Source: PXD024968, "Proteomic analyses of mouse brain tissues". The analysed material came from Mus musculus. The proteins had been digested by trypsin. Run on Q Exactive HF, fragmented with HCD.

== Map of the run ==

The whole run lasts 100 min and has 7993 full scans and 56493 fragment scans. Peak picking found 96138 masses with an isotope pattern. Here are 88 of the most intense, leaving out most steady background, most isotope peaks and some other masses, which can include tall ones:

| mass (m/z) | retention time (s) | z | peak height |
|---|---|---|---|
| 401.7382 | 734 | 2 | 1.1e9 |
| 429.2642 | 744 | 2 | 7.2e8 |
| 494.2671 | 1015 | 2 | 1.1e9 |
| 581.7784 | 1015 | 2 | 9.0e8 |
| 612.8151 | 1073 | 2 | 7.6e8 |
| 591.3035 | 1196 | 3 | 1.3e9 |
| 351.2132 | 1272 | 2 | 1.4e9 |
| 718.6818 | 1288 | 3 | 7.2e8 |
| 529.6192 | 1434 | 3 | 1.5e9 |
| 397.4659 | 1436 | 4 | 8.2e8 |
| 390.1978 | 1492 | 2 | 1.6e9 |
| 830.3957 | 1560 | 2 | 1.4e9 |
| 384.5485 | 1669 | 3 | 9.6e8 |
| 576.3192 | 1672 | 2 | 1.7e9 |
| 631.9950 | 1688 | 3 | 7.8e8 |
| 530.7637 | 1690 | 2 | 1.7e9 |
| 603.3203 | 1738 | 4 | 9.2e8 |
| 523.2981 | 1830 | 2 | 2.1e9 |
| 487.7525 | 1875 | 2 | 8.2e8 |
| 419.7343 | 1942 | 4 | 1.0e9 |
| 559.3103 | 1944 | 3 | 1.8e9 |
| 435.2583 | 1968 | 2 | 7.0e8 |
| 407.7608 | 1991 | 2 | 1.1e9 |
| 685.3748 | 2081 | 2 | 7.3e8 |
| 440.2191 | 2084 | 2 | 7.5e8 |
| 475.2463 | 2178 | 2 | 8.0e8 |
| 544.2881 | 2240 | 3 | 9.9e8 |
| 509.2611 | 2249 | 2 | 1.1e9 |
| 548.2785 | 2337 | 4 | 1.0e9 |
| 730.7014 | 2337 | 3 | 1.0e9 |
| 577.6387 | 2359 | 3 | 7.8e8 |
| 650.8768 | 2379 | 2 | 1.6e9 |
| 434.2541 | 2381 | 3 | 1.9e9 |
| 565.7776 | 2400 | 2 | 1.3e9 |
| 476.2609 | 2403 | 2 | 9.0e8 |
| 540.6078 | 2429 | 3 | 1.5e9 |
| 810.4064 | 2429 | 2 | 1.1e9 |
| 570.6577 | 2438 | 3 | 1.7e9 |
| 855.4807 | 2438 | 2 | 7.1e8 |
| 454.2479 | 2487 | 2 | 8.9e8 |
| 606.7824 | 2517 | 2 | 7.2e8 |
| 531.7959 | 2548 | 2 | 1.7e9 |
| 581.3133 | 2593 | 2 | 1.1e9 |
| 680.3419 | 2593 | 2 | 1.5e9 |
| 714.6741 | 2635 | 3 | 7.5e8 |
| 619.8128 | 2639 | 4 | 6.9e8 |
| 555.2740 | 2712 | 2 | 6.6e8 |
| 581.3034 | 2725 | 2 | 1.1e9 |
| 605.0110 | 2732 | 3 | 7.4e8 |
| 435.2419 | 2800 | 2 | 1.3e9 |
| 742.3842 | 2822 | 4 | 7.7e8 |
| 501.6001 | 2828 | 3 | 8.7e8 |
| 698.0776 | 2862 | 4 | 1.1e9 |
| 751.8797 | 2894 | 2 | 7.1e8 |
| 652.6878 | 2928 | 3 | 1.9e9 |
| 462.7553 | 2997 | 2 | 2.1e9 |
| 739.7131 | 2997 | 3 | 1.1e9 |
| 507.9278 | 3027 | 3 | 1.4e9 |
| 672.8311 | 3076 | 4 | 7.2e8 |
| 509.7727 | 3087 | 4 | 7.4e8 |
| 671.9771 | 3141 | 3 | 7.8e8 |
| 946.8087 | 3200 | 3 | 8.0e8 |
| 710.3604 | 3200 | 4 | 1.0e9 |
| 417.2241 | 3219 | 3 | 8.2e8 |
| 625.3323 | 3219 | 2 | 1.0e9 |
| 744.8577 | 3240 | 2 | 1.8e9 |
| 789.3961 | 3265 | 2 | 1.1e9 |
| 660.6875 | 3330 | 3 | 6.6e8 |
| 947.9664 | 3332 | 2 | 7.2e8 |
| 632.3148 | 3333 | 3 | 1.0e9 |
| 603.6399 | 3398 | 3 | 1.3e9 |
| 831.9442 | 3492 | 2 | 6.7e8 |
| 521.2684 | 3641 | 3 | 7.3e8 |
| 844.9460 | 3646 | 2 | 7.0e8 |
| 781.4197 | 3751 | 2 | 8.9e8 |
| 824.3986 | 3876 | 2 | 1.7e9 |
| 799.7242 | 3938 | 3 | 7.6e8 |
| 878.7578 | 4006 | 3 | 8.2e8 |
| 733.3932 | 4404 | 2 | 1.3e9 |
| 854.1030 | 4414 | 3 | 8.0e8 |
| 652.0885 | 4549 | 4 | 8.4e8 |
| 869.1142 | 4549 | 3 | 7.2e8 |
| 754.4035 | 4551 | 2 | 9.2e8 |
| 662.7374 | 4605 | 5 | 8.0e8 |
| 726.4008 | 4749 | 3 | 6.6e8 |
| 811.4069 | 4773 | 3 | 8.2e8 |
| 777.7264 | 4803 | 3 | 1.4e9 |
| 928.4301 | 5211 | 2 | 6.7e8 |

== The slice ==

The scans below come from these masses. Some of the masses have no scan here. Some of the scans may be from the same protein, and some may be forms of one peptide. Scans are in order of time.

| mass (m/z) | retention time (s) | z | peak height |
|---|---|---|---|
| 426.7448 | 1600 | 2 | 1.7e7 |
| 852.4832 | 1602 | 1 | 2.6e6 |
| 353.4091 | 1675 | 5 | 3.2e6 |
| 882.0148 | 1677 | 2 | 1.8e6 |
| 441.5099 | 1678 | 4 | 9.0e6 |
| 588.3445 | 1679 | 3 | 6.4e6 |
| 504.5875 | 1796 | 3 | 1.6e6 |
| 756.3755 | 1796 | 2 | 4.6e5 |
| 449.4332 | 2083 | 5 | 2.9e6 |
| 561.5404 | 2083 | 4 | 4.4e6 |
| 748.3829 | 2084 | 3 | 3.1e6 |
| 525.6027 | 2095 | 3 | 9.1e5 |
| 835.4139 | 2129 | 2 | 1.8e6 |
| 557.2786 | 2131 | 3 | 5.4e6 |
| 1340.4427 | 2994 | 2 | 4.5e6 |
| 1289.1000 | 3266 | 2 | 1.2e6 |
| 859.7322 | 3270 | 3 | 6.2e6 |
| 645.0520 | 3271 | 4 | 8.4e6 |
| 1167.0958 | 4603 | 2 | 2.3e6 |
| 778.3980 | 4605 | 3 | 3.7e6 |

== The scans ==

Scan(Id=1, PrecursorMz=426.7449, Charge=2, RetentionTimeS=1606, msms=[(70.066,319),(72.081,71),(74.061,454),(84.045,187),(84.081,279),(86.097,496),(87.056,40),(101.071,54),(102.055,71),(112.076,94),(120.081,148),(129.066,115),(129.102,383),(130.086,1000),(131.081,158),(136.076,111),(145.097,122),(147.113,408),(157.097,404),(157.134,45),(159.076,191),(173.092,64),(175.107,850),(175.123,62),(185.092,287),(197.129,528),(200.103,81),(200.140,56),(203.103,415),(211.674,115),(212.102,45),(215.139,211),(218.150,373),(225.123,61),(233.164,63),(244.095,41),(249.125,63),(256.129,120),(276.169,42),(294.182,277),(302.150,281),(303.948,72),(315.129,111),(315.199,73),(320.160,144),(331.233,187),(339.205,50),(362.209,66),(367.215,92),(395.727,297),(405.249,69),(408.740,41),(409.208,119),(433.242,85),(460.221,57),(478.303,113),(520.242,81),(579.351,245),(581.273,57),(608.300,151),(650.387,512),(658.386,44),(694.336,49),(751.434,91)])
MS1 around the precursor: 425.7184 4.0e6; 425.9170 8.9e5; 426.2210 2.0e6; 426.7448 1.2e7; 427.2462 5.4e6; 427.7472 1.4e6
Matched peaks: y1 147.11 | y2 218.15 | y3 331.23 | y4 478.30 | y5 579.35 | y6 650.39 | y7 751.43 | b2 203.10 | y1-H2O 129.10 | y1-NH3 130.09 | y2-H2O 200.14 | y7-H2O(2+) 367.22 | b2-H2O 185.09 | b3-H2O 256.13 | a1 74.06 | a2 175.11 | int TA-CO 145.10 | int TA 173.09 | int TF 249.13 | int ATF-H2O 302.15 | int ATF 320.16 | int TFI 362.21 | int ATFI 433.24 | immonium K-NH3 84.08 | immonium L/I 86.10 | immonium F 120.08
Sequence: TTATFIAK
Confidence in the match: 99%
From: Titin (Ttn, A2ASS6)

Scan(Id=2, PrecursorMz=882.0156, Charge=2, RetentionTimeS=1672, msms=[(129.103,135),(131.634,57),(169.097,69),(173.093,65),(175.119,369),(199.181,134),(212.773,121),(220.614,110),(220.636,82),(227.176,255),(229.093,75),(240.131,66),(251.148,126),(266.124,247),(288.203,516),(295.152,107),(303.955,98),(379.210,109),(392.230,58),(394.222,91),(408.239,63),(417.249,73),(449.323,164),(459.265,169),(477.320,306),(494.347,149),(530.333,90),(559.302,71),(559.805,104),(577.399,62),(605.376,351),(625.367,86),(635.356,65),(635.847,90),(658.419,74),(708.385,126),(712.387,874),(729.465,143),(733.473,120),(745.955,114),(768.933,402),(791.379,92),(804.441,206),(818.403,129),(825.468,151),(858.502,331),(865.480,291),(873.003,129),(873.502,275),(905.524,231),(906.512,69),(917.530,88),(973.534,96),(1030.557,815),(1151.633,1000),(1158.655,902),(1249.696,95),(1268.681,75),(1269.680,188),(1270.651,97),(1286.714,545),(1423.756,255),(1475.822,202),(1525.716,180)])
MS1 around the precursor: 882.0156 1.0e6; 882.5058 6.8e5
Matched peaks: y1 175.12 | y2 288.20 | y3 417.25 | y4 530.33 | y5 658.42 | y6 729.47 | y7 858.50 | y8 973.53 | y9 1030.56 | y10 1158.66 | y11 1286.71 | y12 1423.76 | y12(2+) 712.39 | y13(2+) 768.93 | y14(2+) 825.47 | b2 227.18 | b4 477.32 | b5 605.38 | b6 733.47 | b8 905.52 | b13 1475.82 | y11-H2O 1268.68 | y11-NH3 1269.68 | y11-NH3(2+) 635.36 | a2 199.18 | a4 449.32 | p-H2O(2+) 873.00 | p-NH3(2+) 873.50 | int IH 251.15 | int HQ 266.12 | int IHQ 379.21 | int HQK 394.22
Sequence: ILIHQKGDEAKLEIR
Confidence in the match: 99%
From: Titin (Ttn, A2ASS6)

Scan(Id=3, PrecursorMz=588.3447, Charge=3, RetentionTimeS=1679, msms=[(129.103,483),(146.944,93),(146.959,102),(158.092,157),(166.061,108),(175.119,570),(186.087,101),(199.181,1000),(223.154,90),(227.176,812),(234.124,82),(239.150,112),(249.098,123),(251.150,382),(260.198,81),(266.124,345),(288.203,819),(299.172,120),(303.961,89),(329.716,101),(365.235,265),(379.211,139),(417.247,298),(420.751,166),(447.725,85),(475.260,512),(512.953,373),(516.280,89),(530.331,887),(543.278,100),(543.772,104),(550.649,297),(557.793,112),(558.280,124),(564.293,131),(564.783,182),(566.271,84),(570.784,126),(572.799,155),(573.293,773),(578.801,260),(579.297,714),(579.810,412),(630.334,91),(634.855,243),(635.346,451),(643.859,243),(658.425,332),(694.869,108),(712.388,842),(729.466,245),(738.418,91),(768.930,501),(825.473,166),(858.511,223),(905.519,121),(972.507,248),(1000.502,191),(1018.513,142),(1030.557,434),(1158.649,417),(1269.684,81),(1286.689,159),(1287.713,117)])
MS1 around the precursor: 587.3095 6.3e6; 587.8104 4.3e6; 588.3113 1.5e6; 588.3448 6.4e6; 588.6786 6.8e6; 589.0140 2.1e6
Same neutral mass as scan 2, in a different charge state and at about the same time. The peaks in common include scan 2's y5, y6, y7, y9, y10, y12(2+), y13(2+) and y14(2+).
Matched peaks: y1 175.12 | y2 288.20 | y3 417.25 | y4 530.33 | y5 658.43 | y5(2+) 329.72 | y6 729.47 | y6(2+) 365.24 | y7 858.51 | y9 1030.56 | y10 1158.65 | y11(2+) 643.86 | y12(2+) 712.39 | y12(3+) 475.26 | y13(2+) 768.93 | y13(3+) 512.95 | y14(2+) 825.47 | y14(3+) 550.65 | b2 227.18 | b8 905.52 | b13(2+) 738.42 | y1-NH3 158.09 | y7-H2O(2+) 420.75 | y11-NH3 1269.68 | y11-H2O(2+) 634.86 | y11-NH3(2+) 635.35 | a2 199.18 | int IH-CO 223.15 | int IH 251.15 | int HQ 266.12 | int IHQ 379.21
Sequence: ILIHQKGDEAKLEIR
Confidence in the match: 99%
From: Titin (Ttn, A2ASS6)

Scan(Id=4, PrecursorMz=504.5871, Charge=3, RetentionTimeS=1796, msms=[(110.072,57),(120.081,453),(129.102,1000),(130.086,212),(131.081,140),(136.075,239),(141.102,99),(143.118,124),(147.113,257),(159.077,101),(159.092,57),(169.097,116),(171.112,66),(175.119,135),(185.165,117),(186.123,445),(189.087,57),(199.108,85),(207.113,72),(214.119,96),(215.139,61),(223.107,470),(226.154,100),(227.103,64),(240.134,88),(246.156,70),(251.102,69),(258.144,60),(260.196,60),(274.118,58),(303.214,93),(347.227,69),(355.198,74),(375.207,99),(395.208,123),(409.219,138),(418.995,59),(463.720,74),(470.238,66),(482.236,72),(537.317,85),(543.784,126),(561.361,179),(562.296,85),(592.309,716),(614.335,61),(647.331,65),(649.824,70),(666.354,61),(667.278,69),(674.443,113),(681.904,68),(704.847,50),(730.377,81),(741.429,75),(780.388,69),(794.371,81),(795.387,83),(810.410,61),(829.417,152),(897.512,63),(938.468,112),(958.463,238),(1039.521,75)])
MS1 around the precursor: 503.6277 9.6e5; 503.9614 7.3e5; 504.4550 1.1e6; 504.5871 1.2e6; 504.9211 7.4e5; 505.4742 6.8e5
Matched peaks: y1 175.12 | y2 246.16 | y3 409.22 | y4 537.32 | y5 666.35 | y6 829.42 | y7 958.46 | y8(2+) 543.78 | y9(2+) 592.31 | y9(3+) 395.21 | y10(2+) 649.82 | b2 214.12 | a2 186.12 | int PKE 355.20 | immonium Y 136.08
Sequence: NVDPKEYEKYAR
Confidence in the match: 99%
From: Titin (Ttn, A2ASS6)

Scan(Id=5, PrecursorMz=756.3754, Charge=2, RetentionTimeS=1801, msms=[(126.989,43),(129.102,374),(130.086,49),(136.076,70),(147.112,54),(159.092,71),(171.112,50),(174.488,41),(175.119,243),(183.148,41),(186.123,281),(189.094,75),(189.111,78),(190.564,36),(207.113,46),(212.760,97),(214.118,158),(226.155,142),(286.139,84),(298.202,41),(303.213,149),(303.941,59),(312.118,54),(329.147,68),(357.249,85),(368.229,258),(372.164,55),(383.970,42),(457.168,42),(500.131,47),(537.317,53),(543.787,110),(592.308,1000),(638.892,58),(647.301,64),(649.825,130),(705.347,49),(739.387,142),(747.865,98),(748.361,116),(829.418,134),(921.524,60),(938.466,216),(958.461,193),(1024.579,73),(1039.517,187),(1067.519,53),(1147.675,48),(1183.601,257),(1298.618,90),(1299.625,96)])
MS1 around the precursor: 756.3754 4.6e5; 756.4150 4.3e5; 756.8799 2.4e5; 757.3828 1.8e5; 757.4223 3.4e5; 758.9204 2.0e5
Same neutral mass as scan 4, in a different charge state and at about the same time. Shared peaks include scan 4's b2, y1, y4, y6, y7, y8(2+), y9(2+) and y10(2+).
Matched peaks: y1 175.12 | y4 537.32 | y6 829.42 | y7 958.46 | y8(2+) 543.79 | y9 1183.60 | y9(2+) 592.31 | y10 1298.62 | y10(2+) 649.83 | b2 214.12 | b3 329.15 | b3-NH3 312.12 | a2 186.12 | p-NH3(2+) 747.87 | int PK 226.16 | int PKEYE 647.30 | immonium Y 136.08 | p-NH3(2+) iso1 748.36 | y10 iso1 1299.63
Sequence: NVDPKEYEKYAR
Confidence in the match: 99%
From: Titin (Ttn, A2ASS6)

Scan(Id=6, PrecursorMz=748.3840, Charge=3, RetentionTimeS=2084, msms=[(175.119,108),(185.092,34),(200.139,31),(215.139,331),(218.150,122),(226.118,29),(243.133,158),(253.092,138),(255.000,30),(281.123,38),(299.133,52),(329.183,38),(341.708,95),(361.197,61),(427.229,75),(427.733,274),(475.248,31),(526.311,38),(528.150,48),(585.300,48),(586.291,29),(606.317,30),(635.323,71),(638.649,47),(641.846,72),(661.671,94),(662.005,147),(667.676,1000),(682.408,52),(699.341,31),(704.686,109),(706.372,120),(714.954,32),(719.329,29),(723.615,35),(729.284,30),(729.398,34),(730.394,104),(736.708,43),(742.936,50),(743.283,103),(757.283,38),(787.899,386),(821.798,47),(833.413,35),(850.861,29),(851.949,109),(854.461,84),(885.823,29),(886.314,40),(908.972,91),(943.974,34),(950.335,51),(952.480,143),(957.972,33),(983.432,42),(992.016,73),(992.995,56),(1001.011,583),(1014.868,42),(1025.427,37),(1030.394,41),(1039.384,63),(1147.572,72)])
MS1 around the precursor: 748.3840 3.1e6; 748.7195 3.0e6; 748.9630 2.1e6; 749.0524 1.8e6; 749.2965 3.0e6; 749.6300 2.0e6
Matched peaks: y1 175.12 | y4 526.31 | y5 682.41 | y5(2+) 341.71 | y7 854.46 | y7(2+) 427.73 | y10(2+) 585.30 | y11(2+) 641.85 | y12(2+) 706.37 | y13(2+) 787.90 | y14(2+) 851.95 | y15(2+) 908.97 | y16(2+) 952.48 | y16(3+) 635.32 | y17(2+) 1001.01 | y17(3+) 667.68 | b2 243.13 | y16-NH3(2+) 943.97 | y17-H2O(2+) 992.02 | a2 215.14 | int PS 185.09 | int PSN-H2O 281.12 | int PSN 299.13 | int PSNK 427.23
Sequence: LEPSNKYEISIDGDRHTLR
Confidence in the match: 99%
From: Titin (Ttn, A2ASS6)

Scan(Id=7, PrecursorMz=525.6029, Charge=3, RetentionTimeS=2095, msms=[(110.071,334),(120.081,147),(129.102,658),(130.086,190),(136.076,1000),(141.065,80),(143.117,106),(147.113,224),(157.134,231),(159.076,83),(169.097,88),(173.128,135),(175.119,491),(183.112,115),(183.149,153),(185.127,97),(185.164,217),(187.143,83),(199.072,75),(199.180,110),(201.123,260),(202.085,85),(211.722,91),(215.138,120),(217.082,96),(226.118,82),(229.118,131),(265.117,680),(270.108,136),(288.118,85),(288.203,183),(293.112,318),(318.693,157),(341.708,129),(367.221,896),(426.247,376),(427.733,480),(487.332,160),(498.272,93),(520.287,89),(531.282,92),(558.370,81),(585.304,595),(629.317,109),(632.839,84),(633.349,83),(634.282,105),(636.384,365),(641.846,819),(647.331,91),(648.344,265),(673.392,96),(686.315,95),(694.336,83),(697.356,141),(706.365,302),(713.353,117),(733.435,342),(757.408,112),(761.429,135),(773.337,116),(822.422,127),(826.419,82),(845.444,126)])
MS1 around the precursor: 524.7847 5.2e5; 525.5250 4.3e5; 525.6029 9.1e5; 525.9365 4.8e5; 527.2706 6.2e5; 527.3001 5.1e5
Compared with scan 6, the neutral mass is about 668.34 Da lighter. Recurring here: scan 6's y1, y5(2+), y7(2+), y10(2+), y11(2+) and y12(2+).
Matched peaks: y1 175.12 | y2 288.20 | y5(2+) 341.71 | y7(2+) 427.73 | y10(2+) 585.30 | y11(2+) 641.85 | y12(2+) 706.37 | b2 293.11 | y11-H2O(2+) 632.84 | y12-H2O(2+) 697.36 | a2 265.12 | int IS-CO 173.13 | int IS-H2O 183.11 | int TL-CO 187.14 | int IS 201.12 | int TL 215.14 | int ID 229.12 | immonium H 110.07 | immonium Y 136.08
Sequence: YEISIDGDRHTLR
Confidence in the match: 99%
From: Titin (Ttn, A2ASS6)

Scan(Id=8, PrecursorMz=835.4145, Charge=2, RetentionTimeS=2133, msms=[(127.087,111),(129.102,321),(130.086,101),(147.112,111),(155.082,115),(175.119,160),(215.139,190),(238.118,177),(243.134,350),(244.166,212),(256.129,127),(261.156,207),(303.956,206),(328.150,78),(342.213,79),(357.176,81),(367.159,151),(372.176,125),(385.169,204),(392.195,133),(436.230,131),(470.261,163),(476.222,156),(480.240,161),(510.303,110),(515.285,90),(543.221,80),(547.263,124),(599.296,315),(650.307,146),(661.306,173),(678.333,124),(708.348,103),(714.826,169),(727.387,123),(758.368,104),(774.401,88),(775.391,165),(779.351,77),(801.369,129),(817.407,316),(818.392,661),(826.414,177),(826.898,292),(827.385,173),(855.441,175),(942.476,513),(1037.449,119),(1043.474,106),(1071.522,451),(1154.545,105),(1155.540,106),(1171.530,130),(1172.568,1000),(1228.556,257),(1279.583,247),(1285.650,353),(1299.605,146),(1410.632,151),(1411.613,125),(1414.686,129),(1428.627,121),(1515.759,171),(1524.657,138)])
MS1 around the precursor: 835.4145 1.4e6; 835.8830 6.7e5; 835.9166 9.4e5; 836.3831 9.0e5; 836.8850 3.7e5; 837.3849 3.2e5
Matched peaks: y1 175.12 | y3 436.23 | y5 727.39 | y6 855.44 | y7 942.48 | y9 1172.57 | y10 1285.65 | y11 1414.69 | y12 1515.76 | y12(2+) 758.37 | b2 155.08 | b3 256.13 | b4 385.17 | b6 599.30 | b10 1071.52 | y9-H2O 1154.55 | y9-NH3 1155.54 | b3-H2O 238.12 | b4-H2O 367.16 | b5-H2O 480.24 | a2 127.09 | a4 357.18 | p-H2O(2+) 826.41 | p-NH3(2+) 826.90 | int LT 215.14 | int EL 243.13 | int PTE 328.15
Sequence: GPTELTESQKYNFR
Confidence in the match: 99%
From: Titin (Ttn, A2ASS6)

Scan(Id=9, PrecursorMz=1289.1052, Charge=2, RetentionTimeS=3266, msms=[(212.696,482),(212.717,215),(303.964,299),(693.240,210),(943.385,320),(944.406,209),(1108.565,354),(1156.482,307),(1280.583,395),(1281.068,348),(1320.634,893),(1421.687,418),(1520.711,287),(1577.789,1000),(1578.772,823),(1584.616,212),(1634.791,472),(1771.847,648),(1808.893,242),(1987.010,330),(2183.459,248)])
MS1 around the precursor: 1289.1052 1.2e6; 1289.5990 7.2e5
Matched peaks: y10 1108.57 | y12 1320.63 | y13 1421.69 | y15 1634.79 | y16 1771.85 | b5 693.24 | b7 943.39 | b9 1156.48 | p-NH3(2+) 1280.58
Sequence: C(cam)HYMTIHNVTPDDEGVYSVIAR
Confidence in the match: 90%
From: Titin (Ttn, A2ASS6)

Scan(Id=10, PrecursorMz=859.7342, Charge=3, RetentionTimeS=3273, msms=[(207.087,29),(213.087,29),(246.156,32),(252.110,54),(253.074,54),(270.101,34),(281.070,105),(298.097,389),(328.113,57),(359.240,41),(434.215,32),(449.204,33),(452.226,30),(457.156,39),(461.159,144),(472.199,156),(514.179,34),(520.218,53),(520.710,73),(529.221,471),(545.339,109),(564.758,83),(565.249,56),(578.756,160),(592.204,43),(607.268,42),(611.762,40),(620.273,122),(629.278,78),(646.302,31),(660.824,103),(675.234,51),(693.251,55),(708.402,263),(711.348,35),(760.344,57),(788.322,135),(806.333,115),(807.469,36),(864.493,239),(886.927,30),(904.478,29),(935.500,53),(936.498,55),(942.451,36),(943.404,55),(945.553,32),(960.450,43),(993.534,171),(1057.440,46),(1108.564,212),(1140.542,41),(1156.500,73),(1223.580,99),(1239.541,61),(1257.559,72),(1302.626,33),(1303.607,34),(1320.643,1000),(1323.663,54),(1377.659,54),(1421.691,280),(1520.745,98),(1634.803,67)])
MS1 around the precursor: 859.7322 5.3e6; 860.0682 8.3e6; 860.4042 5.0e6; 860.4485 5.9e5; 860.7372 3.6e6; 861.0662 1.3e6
Same neutral mass as scan 9, in a different charge state and at about the same time. Recurring here: scan 9's b5, b9, y10, y12, y13 and y15.
Matched peaks: y2 246.16 | y3 359.24 | y5 545.34 | y6 708.40 | y7 807.47 | y8 864.49 | y9 993.53 | y10 1108.56 | y11 1223.58 | y12 1320.64 | y12(2+) 660.82 | y13 1421.69 | y13(2+) 711.35 | y14 1520.75 | y15 1634.80 | y20(2+) 1140.54 | b2 298.10 | b3 461.16 | b4 592.20 | b5 693.25 | b6 806.33 | b7(2+) 472.20 | b8 1057.44 | b8(2+) 529.22 | b9 1156.50 | b9(2+) 578.76 | b10 1257.56 | b10(2+) 629.28 | y12-H2O 1302.63 | y12-NH3 1303.61 | b5-H2O 675.23 | b6-H2O 788.32 | b8-H2O(2+) 520.22 | b8-NH3(2+) 520.71 | b10-H2O 1239.54 | b10-H2O(2+) 620.27 | a2 270.10 | int PD 213.09 | int HN 252.11 | int PDD 328.11 | int EGVY 449.20 | int HNVT 452.23 | int PDDE 457.16 | int PDDEG 514.18
Sequence: C(cam)HYMTIHNVTPDDEGVYSVIAR
Confidence in the match: 99%
From: Titin (Ttn, A2ASS6)

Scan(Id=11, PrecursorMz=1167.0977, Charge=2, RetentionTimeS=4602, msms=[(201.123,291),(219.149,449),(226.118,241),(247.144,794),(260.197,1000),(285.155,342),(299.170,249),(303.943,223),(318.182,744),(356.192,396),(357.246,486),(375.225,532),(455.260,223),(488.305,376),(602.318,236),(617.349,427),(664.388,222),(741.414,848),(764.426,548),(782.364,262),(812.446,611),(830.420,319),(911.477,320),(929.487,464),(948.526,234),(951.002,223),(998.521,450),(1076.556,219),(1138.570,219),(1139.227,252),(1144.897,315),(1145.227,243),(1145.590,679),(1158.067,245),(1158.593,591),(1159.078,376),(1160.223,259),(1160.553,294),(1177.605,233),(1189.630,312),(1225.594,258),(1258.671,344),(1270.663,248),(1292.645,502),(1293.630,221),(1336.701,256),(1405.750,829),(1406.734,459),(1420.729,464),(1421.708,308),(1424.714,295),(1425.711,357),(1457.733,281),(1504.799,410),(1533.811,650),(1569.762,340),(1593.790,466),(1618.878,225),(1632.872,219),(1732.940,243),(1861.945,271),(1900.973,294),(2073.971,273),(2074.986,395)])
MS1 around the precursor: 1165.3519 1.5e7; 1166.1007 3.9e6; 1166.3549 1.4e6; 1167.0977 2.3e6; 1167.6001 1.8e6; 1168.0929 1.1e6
Matched peaks: y2 260.20 | y3 375.23 | y4 488.31 | y5 617.35 | y6 764.43 | y8 948.53 | y10 1177.61 | y11 1292.65 | y12 1420.73 | y13 1533.81 | y14 1632.87 | b14 1569.76 | b18 2073.97 | b7-H2O 782.36 | b10-H2O 1138.57 | a2 201.12 | p-NH3(2+) 1158.59 | b18 iso1 2074.99
Sequence: DIENQTVLKDNDAIFEIDIK
Confidence in the match: 99%
From: Titin (Ttn, A2ASS6)

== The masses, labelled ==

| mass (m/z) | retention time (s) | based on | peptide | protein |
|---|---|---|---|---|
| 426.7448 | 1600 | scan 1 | TTATFIAK | Ttn |
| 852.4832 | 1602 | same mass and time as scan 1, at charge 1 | TTATFIAK | Ttn |
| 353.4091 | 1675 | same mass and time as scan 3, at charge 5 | ILIHQKGDEAKLEIR | Ttn |
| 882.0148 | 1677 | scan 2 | ILIHQKGDEAKLEIR | Ttn |
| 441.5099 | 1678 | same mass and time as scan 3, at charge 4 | ILIHQKGDEAKLEIR | Ttn |
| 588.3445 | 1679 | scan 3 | ILIHQKGDEAKLEIR | Ttn |
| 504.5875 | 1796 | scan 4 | NVDPKEYEKYAR | Ttn |
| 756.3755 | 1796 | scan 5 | NVDPKEYEKYAR | Ttn |
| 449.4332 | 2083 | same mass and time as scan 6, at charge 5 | LEPSNKYEISIDGDRHTLR | Ttn |
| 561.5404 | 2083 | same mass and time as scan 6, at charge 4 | LEPSNKYEISIDGDRHTLR | Ttn |
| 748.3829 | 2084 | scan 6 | LEPSNKYEISIDGDRHTLR | Ttn |
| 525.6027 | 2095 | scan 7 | YEISIDGDRHTLR | Ttn |
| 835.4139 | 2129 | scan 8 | GPTELTESQKYNFR | Ttn |
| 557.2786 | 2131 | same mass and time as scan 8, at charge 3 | GPTELTESQKYNFR | Ttn |
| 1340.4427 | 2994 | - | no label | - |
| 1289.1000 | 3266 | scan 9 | C(cam)HYMTIHNVTPDDEGVYSVIAR | Ttn |
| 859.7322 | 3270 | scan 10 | C(cam)HYMTIHNVTPDDEGVYSVIAR | Ttn |
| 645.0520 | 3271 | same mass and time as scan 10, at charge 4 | C(cam)HYMTIHNVTPDDEGVYSVIAR | Ttn |
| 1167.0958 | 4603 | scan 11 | DIENQTVLKDNDAIFEIDIK | Ttn |
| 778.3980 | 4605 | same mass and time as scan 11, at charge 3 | DIENQTVLKDNDAIFEIDIK | Ttn |

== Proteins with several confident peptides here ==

- Scans 1, 2, 3, 4, 5, 6, 7, 8, 9, 10 and 11: 8 peptides of Titin (Ttn, A2ASS6). These scans cover residues 9357-9364, 9389-9403, 9473-9484, 9549-9568, 9585-9603, 9757-9770 and 9775-9796 of its 35213 residues.